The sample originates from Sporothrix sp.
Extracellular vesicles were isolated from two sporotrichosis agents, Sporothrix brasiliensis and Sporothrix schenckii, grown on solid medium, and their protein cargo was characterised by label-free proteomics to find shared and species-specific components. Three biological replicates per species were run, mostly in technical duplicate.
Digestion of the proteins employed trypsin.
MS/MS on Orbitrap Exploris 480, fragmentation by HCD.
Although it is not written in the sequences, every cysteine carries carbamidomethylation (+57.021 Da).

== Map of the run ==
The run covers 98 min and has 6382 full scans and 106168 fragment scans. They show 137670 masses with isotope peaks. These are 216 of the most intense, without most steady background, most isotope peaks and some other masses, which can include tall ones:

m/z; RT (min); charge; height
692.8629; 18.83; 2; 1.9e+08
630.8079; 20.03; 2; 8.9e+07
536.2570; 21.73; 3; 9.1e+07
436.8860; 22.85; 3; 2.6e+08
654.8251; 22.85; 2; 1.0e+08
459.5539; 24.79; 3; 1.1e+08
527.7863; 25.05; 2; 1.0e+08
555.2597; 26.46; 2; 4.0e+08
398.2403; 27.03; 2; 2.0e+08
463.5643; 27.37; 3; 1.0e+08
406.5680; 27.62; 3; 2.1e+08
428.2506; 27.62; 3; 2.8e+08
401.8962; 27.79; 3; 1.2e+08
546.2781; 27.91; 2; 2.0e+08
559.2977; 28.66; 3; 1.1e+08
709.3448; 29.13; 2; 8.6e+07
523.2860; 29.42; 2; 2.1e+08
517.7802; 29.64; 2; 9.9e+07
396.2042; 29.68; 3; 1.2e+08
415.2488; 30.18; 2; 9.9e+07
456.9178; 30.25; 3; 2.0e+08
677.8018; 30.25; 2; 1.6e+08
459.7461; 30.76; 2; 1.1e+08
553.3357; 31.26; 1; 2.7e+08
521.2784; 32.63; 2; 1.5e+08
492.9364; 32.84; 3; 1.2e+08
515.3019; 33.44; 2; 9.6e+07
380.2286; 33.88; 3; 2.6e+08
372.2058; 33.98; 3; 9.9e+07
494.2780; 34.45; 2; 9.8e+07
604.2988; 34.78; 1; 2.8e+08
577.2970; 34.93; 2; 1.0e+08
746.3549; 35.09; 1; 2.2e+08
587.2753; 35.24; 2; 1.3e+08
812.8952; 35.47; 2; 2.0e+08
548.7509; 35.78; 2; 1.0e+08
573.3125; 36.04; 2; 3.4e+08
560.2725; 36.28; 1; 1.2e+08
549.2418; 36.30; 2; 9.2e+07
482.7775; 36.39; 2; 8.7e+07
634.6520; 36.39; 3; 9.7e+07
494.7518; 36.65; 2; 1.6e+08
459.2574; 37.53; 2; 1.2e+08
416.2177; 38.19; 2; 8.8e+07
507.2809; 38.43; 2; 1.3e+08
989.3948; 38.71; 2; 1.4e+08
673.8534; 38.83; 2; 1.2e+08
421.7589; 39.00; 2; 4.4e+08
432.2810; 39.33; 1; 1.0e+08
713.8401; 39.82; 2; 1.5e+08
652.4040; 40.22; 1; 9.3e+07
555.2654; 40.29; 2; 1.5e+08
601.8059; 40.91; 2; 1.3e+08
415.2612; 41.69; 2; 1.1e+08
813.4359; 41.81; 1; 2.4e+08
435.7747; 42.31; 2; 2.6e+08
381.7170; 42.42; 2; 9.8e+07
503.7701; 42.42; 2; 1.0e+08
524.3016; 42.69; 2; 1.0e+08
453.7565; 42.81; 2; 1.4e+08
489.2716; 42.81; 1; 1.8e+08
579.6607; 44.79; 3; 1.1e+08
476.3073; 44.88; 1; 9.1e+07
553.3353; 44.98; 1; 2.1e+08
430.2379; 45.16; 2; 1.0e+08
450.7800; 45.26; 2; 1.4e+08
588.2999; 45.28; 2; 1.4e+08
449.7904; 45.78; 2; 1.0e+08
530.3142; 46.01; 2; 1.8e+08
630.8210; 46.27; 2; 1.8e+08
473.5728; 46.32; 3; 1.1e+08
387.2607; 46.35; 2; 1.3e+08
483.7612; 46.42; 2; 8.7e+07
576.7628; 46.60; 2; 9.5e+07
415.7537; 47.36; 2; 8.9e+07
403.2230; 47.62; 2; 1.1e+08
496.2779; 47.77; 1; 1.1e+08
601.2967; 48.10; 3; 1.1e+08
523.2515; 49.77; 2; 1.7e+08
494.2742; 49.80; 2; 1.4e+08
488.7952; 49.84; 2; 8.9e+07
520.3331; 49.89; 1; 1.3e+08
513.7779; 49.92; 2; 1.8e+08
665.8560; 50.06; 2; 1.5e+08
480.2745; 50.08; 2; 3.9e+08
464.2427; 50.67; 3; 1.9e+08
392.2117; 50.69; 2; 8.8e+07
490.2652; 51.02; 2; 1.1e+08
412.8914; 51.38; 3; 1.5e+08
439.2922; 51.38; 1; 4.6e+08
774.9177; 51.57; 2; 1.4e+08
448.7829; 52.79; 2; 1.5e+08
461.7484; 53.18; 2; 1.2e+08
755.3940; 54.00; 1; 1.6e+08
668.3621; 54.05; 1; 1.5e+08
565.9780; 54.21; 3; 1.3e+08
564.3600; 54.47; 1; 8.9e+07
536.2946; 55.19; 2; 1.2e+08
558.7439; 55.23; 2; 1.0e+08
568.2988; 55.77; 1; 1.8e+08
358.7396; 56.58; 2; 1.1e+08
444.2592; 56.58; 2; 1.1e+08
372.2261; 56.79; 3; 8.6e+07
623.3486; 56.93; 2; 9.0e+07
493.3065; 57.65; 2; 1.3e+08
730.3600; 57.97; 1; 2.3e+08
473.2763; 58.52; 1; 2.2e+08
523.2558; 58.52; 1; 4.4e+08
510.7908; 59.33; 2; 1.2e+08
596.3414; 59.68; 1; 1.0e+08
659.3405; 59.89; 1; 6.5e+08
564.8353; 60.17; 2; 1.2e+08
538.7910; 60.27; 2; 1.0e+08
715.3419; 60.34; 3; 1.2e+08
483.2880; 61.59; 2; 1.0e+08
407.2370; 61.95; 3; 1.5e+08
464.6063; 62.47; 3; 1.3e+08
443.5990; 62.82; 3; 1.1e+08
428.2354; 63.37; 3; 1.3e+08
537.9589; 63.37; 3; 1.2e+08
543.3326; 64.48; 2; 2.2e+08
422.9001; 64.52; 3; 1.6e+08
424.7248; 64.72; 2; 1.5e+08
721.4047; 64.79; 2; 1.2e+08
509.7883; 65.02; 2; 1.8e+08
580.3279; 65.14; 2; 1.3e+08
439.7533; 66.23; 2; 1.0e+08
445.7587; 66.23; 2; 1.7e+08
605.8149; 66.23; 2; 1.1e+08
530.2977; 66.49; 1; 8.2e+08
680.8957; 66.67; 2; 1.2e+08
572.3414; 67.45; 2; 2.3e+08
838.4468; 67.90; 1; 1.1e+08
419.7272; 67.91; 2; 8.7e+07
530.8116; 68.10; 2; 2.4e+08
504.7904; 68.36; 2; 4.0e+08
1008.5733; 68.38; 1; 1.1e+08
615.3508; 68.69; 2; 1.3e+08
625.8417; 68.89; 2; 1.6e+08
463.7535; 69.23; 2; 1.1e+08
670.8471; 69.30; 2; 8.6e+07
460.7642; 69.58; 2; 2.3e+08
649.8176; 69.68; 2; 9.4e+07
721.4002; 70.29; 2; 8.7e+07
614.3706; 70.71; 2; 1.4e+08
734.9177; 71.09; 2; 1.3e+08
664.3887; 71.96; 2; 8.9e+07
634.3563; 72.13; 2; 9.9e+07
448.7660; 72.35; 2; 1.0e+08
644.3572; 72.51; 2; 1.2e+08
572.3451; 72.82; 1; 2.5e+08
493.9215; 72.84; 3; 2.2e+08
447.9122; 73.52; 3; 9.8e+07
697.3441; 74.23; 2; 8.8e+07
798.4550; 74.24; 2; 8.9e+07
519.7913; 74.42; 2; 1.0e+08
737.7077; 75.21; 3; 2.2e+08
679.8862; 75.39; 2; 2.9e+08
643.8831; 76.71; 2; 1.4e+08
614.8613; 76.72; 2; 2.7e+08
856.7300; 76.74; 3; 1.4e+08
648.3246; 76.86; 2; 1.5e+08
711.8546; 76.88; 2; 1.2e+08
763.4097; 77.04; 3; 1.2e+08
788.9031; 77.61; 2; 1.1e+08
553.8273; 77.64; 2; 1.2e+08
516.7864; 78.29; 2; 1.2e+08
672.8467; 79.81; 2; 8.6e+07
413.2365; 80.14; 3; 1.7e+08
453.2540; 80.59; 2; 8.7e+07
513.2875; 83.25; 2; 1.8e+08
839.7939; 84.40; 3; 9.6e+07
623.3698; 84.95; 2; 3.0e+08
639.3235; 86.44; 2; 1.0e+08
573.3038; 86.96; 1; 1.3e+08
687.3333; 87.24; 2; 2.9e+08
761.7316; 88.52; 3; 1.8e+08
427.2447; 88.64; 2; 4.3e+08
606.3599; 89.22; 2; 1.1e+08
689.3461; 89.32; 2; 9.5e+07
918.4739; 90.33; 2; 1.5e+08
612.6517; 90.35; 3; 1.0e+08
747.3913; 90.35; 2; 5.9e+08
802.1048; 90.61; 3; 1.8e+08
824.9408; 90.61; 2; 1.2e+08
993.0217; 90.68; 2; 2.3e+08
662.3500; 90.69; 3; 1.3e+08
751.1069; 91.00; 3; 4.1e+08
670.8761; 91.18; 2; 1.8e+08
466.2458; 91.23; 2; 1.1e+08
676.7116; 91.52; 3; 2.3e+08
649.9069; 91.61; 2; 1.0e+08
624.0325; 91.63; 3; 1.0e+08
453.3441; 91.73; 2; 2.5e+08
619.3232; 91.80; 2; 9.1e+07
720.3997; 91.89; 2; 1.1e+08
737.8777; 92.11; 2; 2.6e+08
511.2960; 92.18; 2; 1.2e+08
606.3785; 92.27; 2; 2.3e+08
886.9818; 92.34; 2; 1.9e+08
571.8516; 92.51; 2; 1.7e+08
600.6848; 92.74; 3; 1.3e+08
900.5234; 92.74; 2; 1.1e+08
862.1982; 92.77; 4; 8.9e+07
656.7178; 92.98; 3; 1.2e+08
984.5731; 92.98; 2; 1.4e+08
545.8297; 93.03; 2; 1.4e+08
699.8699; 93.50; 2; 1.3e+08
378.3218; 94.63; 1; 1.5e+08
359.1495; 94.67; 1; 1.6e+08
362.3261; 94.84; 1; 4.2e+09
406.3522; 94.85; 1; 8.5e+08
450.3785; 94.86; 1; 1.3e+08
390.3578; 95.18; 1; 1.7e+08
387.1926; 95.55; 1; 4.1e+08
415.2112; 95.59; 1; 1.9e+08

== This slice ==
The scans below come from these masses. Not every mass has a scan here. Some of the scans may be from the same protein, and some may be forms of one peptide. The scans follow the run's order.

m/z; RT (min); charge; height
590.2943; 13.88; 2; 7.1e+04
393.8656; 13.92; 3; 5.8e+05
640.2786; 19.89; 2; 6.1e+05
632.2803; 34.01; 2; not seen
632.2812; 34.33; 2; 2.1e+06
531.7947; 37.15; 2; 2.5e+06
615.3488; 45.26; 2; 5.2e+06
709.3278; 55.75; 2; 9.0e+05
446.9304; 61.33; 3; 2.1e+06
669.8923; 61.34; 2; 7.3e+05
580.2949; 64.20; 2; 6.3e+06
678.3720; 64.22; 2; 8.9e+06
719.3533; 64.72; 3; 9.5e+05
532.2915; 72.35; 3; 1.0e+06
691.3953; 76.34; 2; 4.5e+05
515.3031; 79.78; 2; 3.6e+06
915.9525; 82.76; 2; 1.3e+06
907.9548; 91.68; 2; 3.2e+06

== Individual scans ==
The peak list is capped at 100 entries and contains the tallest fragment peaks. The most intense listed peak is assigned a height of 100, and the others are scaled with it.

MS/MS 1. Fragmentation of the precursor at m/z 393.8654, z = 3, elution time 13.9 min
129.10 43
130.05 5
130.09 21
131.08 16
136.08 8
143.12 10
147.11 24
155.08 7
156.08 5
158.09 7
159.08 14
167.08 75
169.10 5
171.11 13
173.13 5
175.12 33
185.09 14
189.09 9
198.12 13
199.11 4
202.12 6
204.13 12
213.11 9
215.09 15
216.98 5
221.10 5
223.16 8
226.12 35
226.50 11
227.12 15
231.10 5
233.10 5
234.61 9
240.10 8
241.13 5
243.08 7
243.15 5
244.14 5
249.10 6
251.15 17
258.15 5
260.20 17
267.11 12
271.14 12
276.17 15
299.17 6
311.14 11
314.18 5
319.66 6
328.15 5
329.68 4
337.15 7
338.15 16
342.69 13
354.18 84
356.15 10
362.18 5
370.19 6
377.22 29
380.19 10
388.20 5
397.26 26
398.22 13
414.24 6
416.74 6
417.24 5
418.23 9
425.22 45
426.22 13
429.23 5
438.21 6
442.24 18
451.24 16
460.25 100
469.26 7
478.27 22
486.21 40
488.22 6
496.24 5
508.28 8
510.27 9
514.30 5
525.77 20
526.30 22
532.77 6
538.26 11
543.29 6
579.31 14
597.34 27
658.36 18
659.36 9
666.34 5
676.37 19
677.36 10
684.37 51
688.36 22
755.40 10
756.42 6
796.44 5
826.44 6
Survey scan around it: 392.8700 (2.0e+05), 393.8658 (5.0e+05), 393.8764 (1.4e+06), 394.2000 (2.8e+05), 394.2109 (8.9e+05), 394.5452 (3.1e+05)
Explained peaks:
ion	m/z
y1 +R	175.12
y2 +T	276.17
y3 +T	377.22
y4 +T	478.27
y5 +T	579.31
y6 +P	676.37
y7 2+ +R	416.74
y8 2+ +S	460.25
y9 2+ +M	525.77
y1-NH3	158.09
y6-H2O	658.36
y6-H2O 2+	329.68
y8-H2O 2+	451.24
b2-H2O	243.08
b4-H2O	486.21
a2	233.10
int(SRPT)	442.24
Candidate: EMSRPTTTTR [99%]
From: Fatty acid synthase subunit alpha (FAS1_1, A0ABP0B1I3, Sporothrix eucalyptigena)

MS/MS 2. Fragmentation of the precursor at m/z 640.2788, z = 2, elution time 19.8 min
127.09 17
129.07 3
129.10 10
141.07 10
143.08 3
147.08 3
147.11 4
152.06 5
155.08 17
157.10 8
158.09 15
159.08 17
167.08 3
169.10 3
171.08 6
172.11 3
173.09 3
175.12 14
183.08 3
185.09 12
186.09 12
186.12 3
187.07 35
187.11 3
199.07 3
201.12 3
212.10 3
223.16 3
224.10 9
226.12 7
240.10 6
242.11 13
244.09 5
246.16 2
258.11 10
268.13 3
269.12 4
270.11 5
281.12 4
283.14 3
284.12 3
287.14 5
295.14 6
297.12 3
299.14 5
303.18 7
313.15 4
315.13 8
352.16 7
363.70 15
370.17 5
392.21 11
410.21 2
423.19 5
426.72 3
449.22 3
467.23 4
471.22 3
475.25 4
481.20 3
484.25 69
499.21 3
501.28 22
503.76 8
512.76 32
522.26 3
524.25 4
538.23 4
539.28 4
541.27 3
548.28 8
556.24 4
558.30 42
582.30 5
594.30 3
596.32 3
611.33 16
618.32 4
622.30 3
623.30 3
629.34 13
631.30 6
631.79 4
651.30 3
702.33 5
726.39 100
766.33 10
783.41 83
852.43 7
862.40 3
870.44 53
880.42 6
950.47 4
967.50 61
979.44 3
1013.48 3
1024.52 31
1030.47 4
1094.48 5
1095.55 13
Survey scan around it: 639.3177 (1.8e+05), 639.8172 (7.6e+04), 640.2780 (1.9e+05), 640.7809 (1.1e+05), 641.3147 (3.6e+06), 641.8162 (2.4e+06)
Explained peaks:
ion	m/z
y1 +K	147.11
y3 +M(+15.99)E	423.19
y4 +V	522.26
y5 +E	651.30
y6 +D	766.33
y8 +NV	979.44
y9 +D	1094.48
b2 +NA	186.09
y1-H2O	129.10
y6-CH4SO	702.33
y9-CH4SO	1030.47
a2	158.09
Candidate: NADNVDEVM(+15.99)EK [90%]
From: Fatty acid synthase subunit alpha (FAS1_1, A0ABP0B1I3, Sporothrix eucalyptigena)

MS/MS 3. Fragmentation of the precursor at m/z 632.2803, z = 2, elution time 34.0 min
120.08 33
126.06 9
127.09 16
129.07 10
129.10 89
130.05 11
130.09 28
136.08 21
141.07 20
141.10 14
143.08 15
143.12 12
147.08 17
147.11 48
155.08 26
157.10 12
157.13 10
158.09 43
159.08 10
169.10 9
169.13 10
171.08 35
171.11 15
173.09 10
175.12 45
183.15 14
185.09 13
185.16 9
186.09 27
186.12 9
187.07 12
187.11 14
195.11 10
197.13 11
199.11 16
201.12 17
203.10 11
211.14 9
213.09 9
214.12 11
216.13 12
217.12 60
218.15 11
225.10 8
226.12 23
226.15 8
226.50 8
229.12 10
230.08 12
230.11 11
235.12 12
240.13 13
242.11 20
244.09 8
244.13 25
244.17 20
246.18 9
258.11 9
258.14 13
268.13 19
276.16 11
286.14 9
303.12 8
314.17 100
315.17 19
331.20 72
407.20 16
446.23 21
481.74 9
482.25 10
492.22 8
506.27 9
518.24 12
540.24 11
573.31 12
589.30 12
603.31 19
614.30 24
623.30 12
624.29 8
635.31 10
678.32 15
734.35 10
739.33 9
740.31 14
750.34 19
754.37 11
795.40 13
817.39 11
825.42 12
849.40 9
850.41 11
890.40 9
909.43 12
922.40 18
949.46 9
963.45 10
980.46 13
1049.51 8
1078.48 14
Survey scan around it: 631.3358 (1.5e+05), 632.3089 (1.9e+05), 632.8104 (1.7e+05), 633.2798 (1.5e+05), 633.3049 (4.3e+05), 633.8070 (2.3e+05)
Compared with scan 2, the neutral mass is about 16.00 Da lighter. The peaks in common include scan 2's b2 and y1. Moved by the same mass: that scan's y3 to 407.20, y4 to 506.27, y5 to 635.31, y6 to 750.34, y8 to 963.45.
Explained peaks:
ion	m/z
y1 +K	147.11
y2 +E	276.16
y3 +M	407.20
y4 +V	506.27
y5 +E	635.31
y6 +D	750.34
y7 +V	849.40
y8 +N	963.45
y9 +D	1078.48
b2 +NA	186.09
y1-H2O	129.10
y1-NH3	130.09
y2-H2O	258.14
a2	158.09
Candidate: NADNVDEVMEK [99%]
From: Fatty acid synthase subunit alpha (FAS1_1, A0ABP0B1I3, Sporothrix eucalyptigena)

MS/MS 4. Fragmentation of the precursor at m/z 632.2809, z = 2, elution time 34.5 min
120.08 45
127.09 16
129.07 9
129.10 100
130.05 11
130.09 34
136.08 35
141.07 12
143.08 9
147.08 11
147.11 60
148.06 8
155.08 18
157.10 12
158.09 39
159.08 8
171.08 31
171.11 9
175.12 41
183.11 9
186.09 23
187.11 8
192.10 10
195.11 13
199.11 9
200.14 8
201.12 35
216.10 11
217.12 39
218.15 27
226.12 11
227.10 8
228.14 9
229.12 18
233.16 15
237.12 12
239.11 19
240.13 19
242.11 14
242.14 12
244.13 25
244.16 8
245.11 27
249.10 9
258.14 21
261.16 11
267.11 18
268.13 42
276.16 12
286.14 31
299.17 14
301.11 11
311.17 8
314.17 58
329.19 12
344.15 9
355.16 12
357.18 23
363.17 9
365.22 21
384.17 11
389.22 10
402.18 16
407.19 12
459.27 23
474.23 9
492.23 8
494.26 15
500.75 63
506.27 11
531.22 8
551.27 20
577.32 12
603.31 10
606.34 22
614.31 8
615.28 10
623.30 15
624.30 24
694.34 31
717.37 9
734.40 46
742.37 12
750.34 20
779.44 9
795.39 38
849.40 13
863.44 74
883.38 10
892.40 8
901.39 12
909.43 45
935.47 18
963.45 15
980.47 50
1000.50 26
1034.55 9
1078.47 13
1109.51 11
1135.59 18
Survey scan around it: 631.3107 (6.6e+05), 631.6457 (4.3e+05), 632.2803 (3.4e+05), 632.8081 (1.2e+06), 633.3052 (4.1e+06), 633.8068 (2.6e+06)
Same precursor as scan 3. Shared peaks include that scan's y1, y2, y3, y4, y6, y7, y8 and y9.
Explained peaks:
ion	m/z
y1 +K	147.11
y2 +E	276.16
y3 +M	407.19
y4 +V	506.27
y6 +DE	750.34
y7 +V	849.40
y8 +N	963.45
y9 +D	1078.47
b2 +NA	186.09
b3 +D	301.11
y1-H2O	129.10
y1-NH3	130.09
y2-H2O	258.14
y9-NH3 2+	531.22
a2	158.09
Candidate: NADNVDEVMEK [90%]
From: Fatty acid synthase subunit alpha (FAS1_1, A0ABP0B1I3, Sporothrix eucalyptigena)

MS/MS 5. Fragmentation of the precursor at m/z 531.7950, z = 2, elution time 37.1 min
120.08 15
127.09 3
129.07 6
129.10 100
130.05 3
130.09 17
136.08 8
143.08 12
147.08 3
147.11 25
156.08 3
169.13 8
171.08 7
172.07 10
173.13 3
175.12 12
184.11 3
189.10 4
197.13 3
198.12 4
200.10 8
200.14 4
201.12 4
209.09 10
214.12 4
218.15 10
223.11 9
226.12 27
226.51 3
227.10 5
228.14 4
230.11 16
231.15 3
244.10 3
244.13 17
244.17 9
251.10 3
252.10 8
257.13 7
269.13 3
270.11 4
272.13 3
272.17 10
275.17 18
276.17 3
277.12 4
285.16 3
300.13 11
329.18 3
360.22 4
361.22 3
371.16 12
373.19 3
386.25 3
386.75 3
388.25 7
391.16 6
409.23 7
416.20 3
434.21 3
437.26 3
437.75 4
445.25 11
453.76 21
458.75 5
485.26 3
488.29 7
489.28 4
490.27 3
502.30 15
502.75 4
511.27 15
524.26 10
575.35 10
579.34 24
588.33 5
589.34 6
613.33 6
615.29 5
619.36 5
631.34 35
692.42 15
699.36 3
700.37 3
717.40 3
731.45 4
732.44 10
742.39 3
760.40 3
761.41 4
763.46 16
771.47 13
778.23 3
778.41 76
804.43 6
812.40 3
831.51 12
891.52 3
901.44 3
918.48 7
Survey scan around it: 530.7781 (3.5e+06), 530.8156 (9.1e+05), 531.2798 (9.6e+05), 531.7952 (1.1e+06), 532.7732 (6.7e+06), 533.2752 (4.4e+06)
Explained peaks:
ion	m/z
y1 +R	175.12
y2 +P	272.17
y3 +H	409.23
y5 +GI	579.34
y6 +I	692.42
y7 +A	763.46
y8 +Q	891.52
b2 +(+43.01)-GA	172.07
b3 +Q	300.13
b4 +A	371.16
y8-NH3 2+	437.75
Candidate: (+43.01)-GAQAIGIHPR [35%]
From: Fatty acid synthase subunit alpha (FAS1_1, A0ABP0B1I3, Sporothrix eucalyptigena), if the peptide is right

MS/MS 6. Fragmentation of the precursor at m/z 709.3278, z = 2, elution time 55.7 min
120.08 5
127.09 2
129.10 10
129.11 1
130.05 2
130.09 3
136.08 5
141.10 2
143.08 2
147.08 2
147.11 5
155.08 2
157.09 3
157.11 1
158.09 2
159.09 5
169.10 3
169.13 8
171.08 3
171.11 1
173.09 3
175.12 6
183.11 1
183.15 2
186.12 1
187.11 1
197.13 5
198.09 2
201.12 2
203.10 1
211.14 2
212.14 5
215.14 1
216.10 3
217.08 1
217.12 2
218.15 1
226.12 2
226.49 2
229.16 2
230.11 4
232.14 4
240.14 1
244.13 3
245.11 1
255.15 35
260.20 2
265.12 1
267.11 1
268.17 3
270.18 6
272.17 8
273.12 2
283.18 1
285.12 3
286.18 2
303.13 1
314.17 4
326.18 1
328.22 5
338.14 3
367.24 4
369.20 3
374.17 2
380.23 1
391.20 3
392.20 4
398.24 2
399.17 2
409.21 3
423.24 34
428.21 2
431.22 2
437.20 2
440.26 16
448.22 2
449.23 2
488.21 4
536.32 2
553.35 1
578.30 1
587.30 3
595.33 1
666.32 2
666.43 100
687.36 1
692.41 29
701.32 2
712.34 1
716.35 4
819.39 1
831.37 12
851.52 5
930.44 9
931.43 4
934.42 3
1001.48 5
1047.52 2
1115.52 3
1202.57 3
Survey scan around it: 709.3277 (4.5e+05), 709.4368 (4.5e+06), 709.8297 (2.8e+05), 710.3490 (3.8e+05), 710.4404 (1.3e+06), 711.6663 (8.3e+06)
Explained peaks:
ion	m/z
y1 +R	175.12
y2 +G	232.14
y3 +H	369.20
y5 +FA	587.30
y6 +E	716.35
y7 +D	831.37
y8 +V	930.44
y9 +A	1001.48
y10 +N	1115.52
b2 +(+43.01)-AT	216.10
b3 +S	303.13
b5 +NA	488.21
y1-NH3	158.09
b2-H2O	198.09
b3-H2O	285.12
b4-H2O	399.17
imm(F)	120.08
imm(R)	129.11
Candidate: (+43.01)-ATSNAVDEFAHGR [40%]
From: Fatty acid synthase subunit alpha (FAS1_1, A0ABP0B1I3, Sporothrix eucalyptigena), if the peptide is right

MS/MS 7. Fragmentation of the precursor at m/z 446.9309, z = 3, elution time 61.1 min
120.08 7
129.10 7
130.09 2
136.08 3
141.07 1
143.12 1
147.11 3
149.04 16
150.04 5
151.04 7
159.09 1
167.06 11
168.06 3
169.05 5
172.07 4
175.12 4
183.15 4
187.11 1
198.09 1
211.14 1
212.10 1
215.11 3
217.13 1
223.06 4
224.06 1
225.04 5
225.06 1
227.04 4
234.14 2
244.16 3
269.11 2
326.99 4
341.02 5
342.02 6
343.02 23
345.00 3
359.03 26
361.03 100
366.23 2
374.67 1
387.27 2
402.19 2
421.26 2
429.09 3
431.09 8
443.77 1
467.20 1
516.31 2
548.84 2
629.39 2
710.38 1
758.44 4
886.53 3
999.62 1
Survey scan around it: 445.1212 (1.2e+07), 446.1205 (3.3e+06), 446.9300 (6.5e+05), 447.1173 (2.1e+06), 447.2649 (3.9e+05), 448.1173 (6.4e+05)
Explained peaks:
ion	m/z
y1 +R	175.12
y3 +VL	387.27
y4 +E	516.31
y5 +I	629.39
y6 +E	758.44
y7 +K	886.53
y7 2+	443.77
y8 +L	999.62
y9 2+ +P	548.84
b3 +GGG	172.07
b8	710.38
Candidate: GGGAPLKEIEVLR [90%]
From: Fatty acid synthase subunit alpha (FAS1_1, A0ABP0B1I3, Sporothrix eucalyptigena)

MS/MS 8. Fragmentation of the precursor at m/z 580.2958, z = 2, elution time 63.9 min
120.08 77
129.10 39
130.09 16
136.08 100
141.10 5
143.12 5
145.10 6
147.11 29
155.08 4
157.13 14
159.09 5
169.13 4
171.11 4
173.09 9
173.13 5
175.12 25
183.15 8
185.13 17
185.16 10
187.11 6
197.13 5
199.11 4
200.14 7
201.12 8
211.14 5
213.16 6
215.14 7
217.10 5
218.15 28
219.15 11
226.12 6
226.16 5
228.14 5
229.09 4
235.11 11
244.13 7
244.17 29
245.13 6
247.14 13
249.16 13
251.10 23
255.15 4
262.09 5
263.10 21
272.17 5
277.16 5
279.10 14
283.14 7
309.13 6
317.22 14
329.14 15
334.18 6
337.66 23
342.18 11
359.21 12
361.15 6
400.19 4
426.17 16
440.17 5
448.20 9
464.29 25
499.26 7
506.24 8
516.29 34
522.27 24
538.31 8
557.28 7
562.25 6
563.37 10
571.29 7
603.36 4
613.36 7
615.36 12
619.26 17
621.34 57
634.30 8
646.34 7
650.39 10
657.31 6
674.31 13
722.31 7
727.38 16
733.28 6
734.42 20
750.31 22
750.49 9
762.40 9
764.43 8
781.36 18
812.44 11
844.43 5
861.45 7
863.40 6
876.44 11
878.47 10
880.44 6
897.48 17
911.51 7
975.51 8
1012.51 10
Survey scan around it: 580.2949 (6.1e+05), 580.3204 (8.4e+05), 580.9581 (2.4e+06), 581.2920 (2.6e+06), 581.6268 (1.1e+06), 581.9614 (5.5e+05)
Explained peaks:
ion	m/z
y1 +R	175.12
y3 +PS	359.21
y4 +Y	522.27
y5 +V	621.34
y6 +I	734.42
y7 +Y	897.48
y8 +D	1012.51
b2 +FD	263.10
b3 +Y	426.17
y3-NH3	342.18
a2	235.11
parent-H2O 2+	571.29
imm(F)	120.08
imm(Y)	136.08
Candidate: FDYIVYPSR [98%]
From: Fatty acid synthase subunit alpha (FAS1_1, A0ABP0B1I3, Sporothrix eucalyptigena)

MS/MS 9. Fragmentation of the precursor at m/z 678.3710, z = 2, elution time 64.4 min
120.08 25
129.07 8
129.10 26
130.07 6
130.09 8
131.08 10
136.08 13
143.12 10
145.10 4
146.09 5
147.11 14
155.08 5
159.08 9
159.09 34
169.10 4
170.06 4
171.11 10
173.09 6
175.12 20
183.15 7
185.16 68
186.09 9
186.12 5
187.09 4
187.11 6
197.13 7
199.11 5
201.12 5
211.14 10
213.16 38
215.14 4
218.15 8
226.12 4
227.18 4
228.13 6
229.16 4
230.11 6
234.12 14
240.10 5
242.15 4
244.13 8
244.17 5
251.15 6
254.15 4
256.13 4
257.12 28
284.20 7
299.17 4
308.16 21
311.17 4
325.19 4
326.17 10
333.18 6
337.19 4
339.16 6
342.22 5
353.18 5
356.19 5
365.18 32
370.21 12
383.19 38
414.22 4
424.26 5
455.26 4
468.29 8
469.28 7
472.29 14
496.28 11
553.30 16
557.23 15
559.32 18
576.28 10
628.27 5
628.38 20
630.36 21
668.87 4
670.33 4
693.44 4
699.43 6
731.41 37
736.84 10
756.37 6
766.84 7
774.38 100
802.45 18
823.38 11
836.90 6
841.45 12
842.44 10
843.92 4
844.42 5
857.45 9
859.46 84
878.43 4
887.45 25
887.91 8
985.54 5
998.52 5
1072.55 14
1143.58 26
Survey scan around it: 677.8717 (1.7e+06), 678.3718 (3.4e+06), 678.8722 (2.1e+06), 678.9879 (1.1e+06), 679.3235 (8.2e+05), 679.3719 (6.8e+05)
Explained peaks:
ion	m/z
y1 +K	147.11
y2 +A	218.15
y3 +D	333.18
y5 +GW	576.28
y6 2+ +T	339.16
y7 +P	774.38
y10 +GQI	1072.55
y11 +A	1143.58
b2 +LV	213.16
b3 +A	284.20
b5 +GQ	469.28
y1-H2O	129.10
y1-NH3	130.09
y2-NH3	201.12
y7-H2O	756.37
a2	185.16
int(VAG)	228.13
int(PTG)	256.13
int(AGQ)	257.12
int(GQI)	299.17
int(VAGQ)	356.19
int(AGQI)	370.21
int(PTGWD)	557.23
int(PTGWDA)	628.27
imm(W)	159.09
Candidate: LVAGQIPTGWDAK [99%]
From: Fatty acid synthase subunit alpha (FAS1_1, A0ABP0B1I3, Sporothrix eucalyptigena)

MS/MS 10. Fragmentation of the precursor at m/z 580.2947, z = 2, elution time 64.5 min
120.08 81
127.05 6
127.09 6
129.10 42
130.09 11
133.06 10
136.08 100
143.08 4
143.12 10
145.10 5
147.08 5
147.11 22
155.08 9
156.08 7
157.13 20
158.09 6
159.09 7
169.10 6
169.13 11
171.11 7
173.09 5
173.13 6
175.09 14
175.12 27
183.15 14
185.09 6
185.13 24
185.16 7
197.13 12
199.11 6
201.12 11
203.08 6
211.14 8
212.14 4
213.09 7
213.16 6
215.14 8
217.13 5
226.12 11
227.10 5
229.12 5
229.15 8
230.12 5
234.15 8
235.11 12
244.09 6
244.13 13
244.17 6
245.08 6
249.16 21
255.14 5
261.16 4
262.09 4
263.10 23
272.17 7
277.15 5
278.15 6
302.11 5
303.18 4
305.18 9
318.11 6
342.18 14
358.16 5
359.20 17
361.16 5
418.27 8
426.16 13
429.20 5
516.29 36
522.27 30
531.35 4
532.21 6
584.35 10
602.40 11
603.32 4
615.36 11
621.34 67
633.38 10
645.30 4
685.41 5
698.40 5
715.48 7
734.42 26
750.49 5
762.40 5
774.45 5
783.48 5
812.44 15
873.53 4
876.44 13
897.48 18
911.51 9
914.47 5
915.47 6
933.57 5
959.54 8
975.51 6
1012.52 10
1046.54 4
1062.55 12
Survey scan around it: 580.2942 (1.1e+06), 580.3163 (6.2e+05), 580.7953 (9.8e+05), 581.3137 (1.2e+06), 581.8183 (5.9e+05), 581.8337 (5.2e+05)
The same precursor as scan 8. Shared peaks include scan 8's b3, y1, y3, y4, y5, y6, y7 and y8.
Explained peaks:
ion	m/z
y1 +R	175.12
y3 +PS	359.20
y4 +Y	522.27
y5 +V	621.34
y6 +I	734.42
y7 +Y	897.48
y8 +D	1012.52
b2 +FD	263.10
b3 +Y	426.16
y1-NH3	158.09
y3-NH3	342.18
y5-H2O	603.32
a2	235.11
imm(F)	120.08
imm(Y)	136.08
Candidate: FDYIVYPSR [99%]
From: Fatty acid synthase subunit alpha (FAS1_1, A0ABP0B1I3, Sporothrix eucalyptigena)

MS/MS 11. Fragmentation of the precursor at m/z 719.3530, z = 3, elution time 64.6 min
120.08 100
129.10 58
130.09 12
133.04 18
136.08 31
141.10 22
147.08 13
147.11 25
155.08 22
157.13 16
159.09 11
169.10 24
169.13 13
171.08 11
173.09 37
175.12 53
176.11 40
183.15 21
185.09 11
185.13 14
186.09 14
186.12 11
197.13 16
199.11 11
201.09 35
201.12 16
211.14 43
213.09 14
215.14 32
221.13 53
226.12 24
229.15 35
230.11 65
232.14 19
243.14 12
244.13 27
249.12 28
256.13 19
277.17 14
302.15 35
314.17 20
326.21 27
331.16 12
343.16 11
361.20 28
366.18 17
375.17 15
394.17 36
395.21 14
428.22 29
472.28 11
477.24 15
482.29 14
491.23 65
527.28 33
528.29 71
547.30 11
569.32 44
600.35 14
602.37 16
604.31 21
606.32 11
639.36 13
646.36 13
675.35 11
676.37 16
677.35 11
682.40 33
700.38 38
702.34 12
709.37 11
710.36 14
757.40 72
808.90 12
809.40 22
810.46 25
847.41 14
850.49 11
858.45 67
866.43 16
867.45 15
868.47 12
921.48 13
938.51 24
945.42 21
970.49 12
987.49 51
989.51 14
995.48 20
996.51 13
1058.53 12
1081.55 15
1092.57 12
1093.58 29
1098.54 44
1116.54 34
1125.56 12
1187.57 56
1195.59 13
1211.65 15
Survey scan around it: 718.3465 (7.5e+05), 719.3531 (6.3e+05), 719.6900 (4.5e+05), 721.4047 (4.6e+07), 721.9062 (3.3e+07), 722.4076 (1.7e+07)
Explained peaks:
ion	m/z
y1 +R	175.12
y2 +G	232.14
y4 +HL	482.29
y5 +S	569.32
y6 +L	682.40
y7 +Q	810.46
y8 +Q	938.51
y9 +C	1098.54
y10 +I	1211.65
y10 2+	606.32
b2 +AN	186.09
b9	945.42
b10 +I	1058.53
y8-NH3	921.48
imm(C(cam))	133.04
Candidate: ANDKNESSVICQQLSHLGR [90%]
From: Fatty acid synthase subunit alpha (FAS1_1, A0ABP0B1I3, Sporothrix eucalyptigena)

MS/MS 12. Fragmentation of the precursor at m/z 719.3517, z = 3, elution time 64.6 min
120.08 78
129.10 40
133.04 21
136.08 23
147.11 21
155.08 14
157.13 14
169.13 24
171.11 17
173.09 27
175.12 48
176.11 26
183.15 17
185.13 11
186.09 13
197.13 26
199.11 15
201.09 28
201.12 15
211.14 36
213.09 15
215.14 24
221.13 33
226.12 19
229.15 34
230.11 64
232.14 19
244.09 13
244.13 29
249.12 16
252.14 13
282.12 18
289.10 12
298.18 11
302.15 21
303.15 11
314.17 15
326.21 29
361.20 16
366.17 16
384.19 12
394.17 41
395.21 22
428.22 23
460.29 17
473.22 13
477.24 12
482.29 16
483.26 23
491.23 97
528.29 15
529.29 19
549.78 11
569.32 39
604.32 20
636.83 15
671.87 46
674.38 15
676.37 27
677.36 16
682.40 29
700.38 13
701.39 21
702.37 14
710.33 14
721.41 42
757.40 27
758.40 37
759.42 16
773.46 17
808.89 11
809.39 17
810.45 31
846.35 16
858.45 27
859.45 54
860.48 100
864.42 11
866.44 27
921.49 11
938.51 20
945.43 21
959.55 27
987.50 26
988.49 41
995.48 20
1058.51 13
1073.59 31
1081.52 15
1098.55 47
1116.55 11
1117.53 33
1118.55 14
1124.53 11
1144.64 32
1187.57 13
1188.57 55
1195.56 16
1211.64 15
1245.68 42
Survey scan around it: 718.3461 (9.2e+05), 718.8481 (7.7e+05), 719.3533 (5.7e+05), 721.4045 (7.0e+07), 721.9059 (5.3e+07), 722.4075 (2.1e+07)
Same precursor as scan 11 and at about the same time. Shared peaks include scan 11's y2, y4, y5, y6, y7, y8, y9 and y10.
Explained peaks:
ion	m/z
y1 +R	175.12
y2 +G	232.14
y4 +HL	482.29
y5 +S	569.32
y6 +L	682.40
y7 +Q	810.45
y8 +Q	938.51
y9 +C	1098.55
y9 2+	549.78
y10 +I	1211.64
y15 2+	864.42
b2 +AN	186.09
b8	846.35
b9 +V	945.43
b9 2+	473.22
b10 +I	1058.51
y8-NH3	921.49
y9-NH3	1081.52
imm(C(cam))	133.04
Candidate: ANDKNESSVICQQLSHLGR [90%]
From: Fatty acid synthase subunit alpha (FAS1_1, A0ABP0B1I3, Sporothrix eucalyptigena)

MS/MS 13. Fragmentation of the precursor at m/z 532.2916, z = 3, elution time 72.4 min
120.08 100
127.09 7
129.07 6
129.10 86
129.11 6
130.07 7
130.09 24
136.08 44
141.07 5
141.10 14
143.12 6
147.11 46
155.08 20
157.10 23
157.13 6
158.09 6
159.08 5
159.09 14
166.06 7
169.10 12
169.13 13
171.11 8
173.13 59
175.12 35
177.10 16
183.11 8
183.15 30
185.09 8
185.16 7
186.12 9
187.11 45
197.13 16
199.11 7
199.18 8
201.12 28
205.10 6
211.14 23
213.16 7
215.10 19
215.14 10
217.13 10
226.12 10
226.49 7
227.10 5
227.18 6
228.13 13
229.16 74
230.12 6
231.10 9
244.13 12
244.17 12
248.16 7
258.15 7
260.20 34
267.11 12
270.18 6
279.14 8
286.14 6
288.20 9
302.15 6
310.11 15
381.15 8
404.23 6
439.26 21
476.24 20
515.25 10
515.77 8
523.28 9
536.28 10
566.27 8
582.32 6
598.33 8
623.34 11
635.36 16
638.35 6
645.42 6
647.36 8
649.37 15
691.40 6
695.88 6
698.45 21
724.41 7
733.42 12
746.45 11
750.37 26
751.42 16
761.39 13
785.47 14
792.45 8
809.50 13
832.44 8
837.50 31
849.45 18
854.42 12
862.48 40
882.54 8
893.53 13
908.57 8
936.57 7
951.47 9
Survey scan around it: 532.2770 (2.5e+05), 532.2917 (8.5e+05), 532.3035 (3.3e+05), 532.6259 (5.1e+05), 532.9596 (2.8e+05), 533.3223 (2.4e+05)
Explained peaks:
ion	m/z
y1 +K	147.11
y2 +I	260.20
y6	698.45
y7 +S	785.47
y8 +P	882.54
b2 +(+43.01)-EH	310.11
b3 +A	381.15
b5 +GK	566.27
y1-H2O	129.10
y1-NH3	130.09
imm(F)	120.08
Candidate: (+43.01)-EHAGKFPSPLLDIK [65%]
From: Fatty acid synthase subunit alpha (FAS1_1, A0ABP0B1I3, Sporothrix eucalyptigena), if the peptide is right

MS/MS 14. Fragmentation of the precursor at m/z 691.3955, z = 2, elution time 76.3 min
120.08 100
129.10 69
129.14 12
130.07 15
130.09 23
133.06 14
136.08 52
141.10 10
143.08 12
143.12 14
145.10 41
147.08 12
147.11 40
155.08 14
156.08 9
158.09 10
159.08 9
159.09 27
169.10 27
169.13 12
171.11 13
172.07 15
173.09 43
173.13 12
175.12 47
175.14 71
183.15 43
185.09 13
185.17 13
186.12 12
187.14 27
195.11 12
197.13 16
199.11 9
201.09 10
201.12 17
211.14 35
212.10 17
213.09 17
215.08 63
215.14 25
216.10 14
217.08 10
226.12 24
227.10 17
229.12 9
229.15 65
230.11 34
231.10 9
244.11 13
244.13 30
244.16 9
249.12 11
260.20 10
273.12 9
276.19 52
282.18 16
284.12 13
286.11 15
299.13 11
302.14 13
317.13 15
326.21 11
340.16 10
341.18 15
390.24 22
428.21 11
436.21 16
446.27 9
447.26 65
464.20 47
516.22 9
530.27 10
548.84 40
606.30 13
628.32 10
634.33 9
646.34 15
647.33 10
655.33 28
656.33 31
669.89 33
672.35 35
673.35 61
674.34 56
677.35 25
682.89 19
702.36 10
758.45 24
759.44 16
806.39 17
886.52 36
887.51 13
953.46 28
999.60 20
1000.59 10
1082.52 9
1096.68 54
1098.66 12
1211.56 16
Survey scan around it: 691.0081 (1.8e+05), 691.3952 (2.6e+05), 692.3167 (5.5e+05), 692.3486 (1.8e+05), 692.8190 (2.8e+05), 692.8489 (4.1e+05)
Explained peaks:
ion	m/z
y1 +R	175.12
y6	758.45
y7 +K	886.52
y8 +L	999.60
y9 +P	1096.68
y9 2+	548.84
b3 +(+43.01)-GGG	215.08
b4 +A	286.11
y1-NH3	158.09
parent-NH3 2+	682.89
Candidate: (+43.01)-GGGAPLKEIEVLR [30%]
From: Fatty acid synthase subunit alpha (FAS1_1, A0ABP0B1I3, Sporothrix eucalyptigena), if the peptide is right

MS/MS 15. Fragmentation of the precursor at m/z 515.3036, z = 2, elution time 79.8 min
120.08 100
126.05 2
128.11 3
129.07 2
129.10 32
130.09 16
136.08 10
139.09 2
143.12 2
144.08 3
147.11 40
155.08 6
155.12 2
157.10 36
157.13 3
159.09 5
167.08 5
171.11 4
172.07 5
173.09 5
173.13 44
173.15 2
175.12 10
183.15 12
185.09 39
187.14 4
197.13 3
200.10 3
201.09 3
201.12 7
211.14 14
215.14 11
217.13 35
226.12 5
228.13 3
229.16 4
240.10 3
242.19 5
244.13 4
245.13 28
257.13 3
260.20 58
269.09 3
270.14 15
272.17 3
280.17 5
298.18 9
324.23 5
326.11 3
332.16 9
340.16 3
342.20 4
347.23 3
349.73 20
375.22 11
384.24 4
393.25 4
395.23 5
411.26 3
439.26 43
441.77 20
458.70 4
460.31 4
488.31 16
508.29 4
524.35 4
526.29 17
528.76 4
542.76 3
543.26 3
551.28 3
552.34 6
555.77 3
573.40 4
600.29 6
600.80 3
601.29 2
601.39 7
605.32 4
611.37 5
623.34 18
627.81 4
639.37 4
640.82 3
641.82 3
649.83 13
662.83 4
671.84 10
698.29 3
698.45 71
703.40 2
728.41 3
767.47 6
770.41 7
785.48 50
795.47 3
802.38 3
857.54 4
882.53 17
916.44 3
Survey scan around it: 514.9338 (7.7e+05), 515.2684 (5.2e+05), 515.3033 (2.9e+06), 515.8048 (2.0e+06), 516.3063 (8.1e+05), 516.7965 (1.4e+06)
Explained peaks:
ion	m/z
y1 +K	147.11
y2 +I	260.20
y3 +D	375.22
y4 +L	488.31
y5 +L	601.39
y6 +P	698.45
y6 2+	349.73
y7 +S	785.48
y7 2+	393.25
y8 +P	882.53
y8 2+	441.77
b2 +FP	245.13
b3 +S	332.16
b7	770.41
y1-H2O	129.10
y1-NH3	130.09
y2-H2O	242.19
y7-H2O	767.47
y7-H2O 2+	384.24
a2	217.13
int(PS-CO)	157.10
int(PS-H2O)	167.08
int(PL-CO)	183.15
int(PS)	185.09
int(PL)	211.14
int(SPL-H2O)	280.17
int(SPL)	298.18
int(PLL)	324.23
int(LLD)	342.20
int(PSPL)	395.23
int(SPLL)	411.26
int(PLLD)	439.26
int(PLLDI)	552.34
int(PSPLLD)	623.34
imm(F)	120.08
Candidate: FPSPLLDIK [99%]
From: Fatty acid synthase subunit alpha (FAS1_1, A0ABP0B1I3, Sporothrix eucalyptigena)

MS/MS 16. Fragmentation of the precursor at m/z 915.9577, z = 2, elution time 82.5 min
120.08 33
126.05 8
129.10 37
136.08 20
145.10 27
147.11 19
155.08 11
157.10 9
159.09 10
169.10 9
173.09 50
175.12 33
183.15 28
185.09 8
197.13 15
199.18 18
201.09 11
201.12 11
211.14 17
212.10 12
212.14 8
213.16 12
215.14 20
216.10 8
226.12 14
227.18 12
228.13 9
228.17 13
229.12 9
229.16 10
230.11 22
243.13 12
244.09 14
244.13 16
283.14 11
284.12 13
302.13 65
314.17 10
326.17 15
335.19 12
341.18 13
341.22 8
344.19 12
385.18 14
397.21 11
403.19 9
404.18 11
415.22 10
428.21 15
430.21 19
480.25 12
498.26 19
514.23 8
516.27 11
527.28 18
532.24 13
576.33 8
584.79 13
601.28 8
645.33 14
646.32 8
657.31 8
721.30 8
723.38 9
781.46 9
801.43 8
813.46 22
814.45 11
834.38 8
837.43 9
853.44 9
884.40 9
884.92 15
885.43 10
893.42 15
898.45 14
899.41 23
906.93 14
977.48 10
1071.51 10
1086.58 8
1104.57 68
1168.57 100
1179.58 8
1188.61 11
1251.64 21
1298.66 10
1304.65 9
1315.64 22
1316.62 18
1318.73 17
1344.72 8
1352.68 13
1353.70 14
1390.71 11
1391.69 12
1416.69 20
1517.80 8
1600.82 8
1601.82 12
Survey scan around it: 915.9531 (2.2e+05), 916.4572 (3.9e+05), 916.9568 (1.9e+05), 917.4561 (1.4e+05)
Explained peaks:
ion	m/z
y1 +K	147.11
y3 +ST	335.19
y5 +QL	576.33
y6 +M(+15.99)	723.38
y9 +SNF	1071.51
y10 +P	1168.57
y10 2+	584.79
y11 +F	1315.64
y12 +T	1416.69
b2 +TA	173.09
b3 +E	302.13
b4 +L	415.22
b5 +T	516.27
y1-H2O	129.10
y10-CH4SO	1104.57
y11-CH4SO	1251.64
y12-CH4SO	1352.68
b2-H2O	155.08
b3-H2O	284.12
b4-H2O	397.21
b5-H2O	498.26
b6-H2O	645.33
a2	145.10
parent-H2O 2+	906.93
int(AEL)	314.17
int(PSNFM(+15.99)Q)	721.30
imm(F)	120.08
y12-CH4SO iso1	1353.70
Candidate: TAELTFPSNFM(+15.99)QLSTK [90%]
From: Fatty acid synthase subunit alpha (FAS1_1, A0ABP0B1I3, Sporothrix eucalyptigena)

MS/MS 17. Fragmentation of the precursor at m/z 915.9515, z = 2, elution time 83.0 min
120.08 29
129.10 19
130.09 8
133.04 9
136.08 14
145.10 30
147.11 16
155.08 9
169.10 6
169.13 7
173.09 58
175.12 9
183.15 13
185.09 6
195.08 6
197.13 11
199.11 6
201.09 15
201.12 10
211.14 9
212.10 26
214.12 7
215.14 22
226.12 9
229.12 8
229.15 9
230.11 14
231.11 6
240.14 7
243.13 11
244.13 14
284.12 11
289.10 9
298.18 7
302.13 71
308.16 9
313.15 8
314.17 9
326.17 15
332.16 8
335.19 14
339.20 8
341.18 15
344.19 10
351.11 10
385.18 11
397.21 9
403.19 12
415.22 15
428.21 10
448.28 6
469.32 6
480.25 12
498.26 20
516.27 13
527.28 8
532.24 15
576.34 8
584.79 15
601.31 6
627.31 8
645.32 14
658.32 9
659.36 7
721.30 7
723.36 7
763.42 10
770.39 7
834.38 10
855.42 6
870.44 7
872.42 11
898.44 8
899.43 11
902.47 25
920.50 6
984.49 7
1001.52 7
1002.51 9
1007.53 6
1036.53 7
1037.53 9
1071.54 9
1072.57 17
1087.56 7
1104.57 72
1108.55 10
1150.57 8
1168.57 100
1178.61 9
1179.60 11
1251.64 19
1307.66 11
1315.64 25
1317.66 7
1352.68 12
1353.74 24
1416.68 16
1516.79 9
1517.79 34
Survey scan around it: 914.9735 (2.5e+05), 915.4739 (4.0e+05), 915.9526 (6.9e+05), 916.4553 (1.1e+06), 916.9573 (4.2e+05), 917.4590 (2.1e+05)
Same precursor as scan 16. The peaks in common include that scan's b5, y1, y3, y5, y10, y10 2+, y11 and y12.
Explained peaks:
ion	m/z
y1 +K	147.11
y3 +ST	335.19
y4 +L	448.28
y5 +Q	576.34
y6 +M(+15.99)	723.36
y7 +F	870.44
y8 +N	984.49
y10 +PS	1168.57
y10 2+	584.79
y11 +F	1315.64
y11 2+	658.32
y12 +T	1416.68
b2 +TA	173.09
b3 +E	302.13
b4 +L	415.22
b5 +T	516.27
y1-H2O	129.10
y1-NH3	130.09
y10-CH4SO	1104.57
y10-H2O	1150.57
y11-CH4SO	1251.64
y12-CH4SO	1352.68
b2-H2O	155.08
b3-H2O	284.12
b4-H2O	397.21
b5-H2O	498.26
b6-H2O	645.32
a2	145.10
int(AEL)	314.17
int(FPS)	332.16
imm(F)	120.08
Candidate: TAELTFPSNFM(+15.99)QLSTK [99%]
From: Fatty acid synthase subunit alpha (FAS1_1, A0ABP0B1I3, Sporothrix eucalyptigena)

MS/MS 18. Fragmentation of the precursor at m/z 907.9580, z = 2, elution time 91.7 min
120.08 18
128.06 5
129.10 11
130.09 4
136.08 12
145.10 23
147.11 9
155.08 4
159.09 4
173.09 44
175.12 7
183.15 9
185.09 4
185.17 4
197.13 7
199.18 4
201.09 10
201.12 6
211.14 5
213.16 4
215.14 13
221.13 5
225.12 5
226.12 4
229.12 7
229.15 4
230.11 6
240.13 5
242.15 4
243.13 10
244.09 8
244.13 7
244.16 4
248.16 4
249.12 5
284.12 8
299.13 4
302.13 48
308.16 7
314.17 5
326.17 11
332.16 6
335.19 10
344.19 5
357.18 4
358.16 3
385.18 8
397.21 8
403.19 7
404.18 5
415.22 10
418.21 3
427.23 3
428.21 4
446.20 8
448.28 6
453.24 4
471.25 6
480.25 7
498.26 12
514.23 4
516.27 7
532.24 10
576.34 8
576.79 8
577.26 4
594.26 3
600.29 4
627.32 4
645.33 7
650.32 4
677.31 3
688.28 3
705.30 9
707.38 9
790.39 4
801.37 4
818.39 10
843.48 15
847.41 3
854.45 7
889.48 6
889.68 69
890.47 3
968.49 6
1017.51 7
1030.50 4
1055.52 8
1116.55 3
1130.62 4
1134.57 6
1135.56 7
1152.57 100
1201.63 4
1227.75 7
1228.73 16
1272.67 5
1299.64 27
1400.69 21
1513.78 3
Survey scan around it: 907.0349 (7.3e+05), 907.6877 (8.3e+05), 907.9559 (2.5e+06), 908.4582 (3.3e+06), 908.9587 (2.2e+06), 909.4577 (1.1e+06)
Relative to scan 17, this peptide measures about 15.99 Da lighter. The peaks in common include that scan's b2, b3, b4, b5, y1, y3 and y4. Shifted by that mass, divided by the ion's charge: that scan's y6 to 707.38, y7 to 854.45, y8 to 968.49, y10 to 1152.57, y10 2+ to 576.79.
Explained peaks:
ion	m/z
y1 +K	147.11
y2 +T	248.16
y3 +S	335.19
y4 +L	448.28
y6 +MQ	707.38
y7 +F	854.45
y8 +N	968.49
y9 +S	1055.52
y10 +P	1152.57
y10 2+	576.79
y11 +F	1299.64
y11 2+	650.32
y12 +T	1400.69
y13 +L	1513.78
b2 +TA	173.09
b3 +E	302.13
b4 +L	415.22
b5 +T	516.27
y1-H2O	129.10
y1-NH3	130.09
y10-H2O	1134.57
b2-H2O	155.08
b3-H2O	284.12
b4-H2O	397.21
b5-H2O	498.26
b6-H2O	645.33
a2	145.10
int(PS)	185.09
int(LT-H2O)	197.13
int(AE)	201.09
int(LS)	201.12
int(LT)	215.14
int(TF-CO)	221.13
int(EL-H2O)	225.12
int(QL)	242.15
int(EL)	243.13
int(TF)	249.12
int(PSN)	299.13
int(FPS)	332.16
int(FPSN)	446.20
int(PSNFMQ)	705.30
imm(F)	120.08
Candidate: TAELTFPSNFMQLSTK [99%]
From: Fatty acid synthase subunit alpha (FAS1_1, A0ABP0B1I3, Sporothrix eucalyptigena)
Likely co-fragmented peptide: VLQSLAAIGIVEVDEEK (2+, m/z 907.01): b2 213.16, y7 847.41, y9 1017.51, y11 1201.63, y12 1272.67

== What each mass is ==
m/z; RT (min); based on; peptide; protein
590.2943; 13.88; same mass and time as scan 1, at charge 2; EMSRPTTTTR; Fatty acid synthase subunit alpha (A0ABP0B1I3)
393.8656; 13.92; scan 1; EMSRPTTTTR; Fatty acid synthase subunit alpha (A0ABP0B1I3)
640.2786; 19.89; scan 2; NADNVDEVM(+15.99)EK; Fatty acid synthase subunit alpha (A0ABP0B1I3)
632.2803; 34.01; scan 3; NADNVDEVMEK; Fatty acid synthase subunit alpha (A0ABP0B1I3)
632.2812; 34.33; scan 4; NADNVDEVMEK; Fatty acid synthase subunit alpha (A0ABP0B1I3)
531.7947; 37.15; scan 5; (+43.01)-GAQAIGIHPR (only a guess); Fatty acid synthase subunit alpha (A0ABP0B1I3), if the peptide is right
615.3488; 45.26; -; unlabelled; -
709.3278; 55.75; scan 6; (+43.01)-ATSNAVDEFAHGR (only a guess); Fatty acid synthase subunit alpha (A0ABP0B1I3), if the peptide is right
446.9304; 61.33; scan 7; GGGAPLKEIEVLR; Fatty acid synthase subunit alpha (A0ABP0B1I3)
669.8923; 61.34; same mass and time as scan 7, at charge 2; GGGAPLKEIEVLR; Fatty acid synthase subunit alpha (A0ABP0B1I3)
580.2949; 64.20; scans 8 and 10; FDYIVYPSR; Fatty acid synthase subunit alpha (A0ABP0B1I3)
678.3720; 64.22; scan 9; LVAGQIPTGWDAK; Fatty acid synthase subunit alpha (A0ABP0B1I3)
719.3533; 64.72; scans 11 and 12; ANDKNESSVICQQLSHLGR; Fatty acid synthase subunit alpha (A0ABP0B1I3)
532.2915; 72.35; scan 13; (+43.01)-EHAGKFPSPLLDIK (uncertain); Fatty acid synthase subunit alpha (A0ABP0B1I3), if the peptide is right
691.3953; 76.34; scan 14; (+43.01)-GGGAPLKEIEVLR (only a guess); Fatty acid synthase subunit alpha (A0ABP0B1I3), if the peptide is right
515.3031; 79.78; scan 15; FPSPLLDIK; Fatty acid synthase subunit alpha (A0ABP0B1I3)
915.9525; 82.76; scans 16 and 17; TAELTFPSNFM(+15.99)QLSTK; Fatty acid synthase subunit alpha (A0ABP0B1I3)
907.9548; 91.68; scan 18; TAELTFPSNFMQLSTK; Fatty acid synthase subunit alpha (A0ABP0B1I3)

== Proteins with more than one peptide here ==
- Scans 1, 2, 3, 4, 7, 8, 9, 10, 11, 12, 15, 16, 17 and 18: 8 peptides of Fatty acid synthase subunit alpha (FAS1_1, A0ABP0B1I3, Sporothrix eucalyptigena). These scans cover residues 1154-1166, 1334-1343, 1406-1414, 1521-1539, 1583-1602, 1701-1716 and 1804-1816 of its 1862 residues. Scans 5, 6, 13 and 14 may belong here too.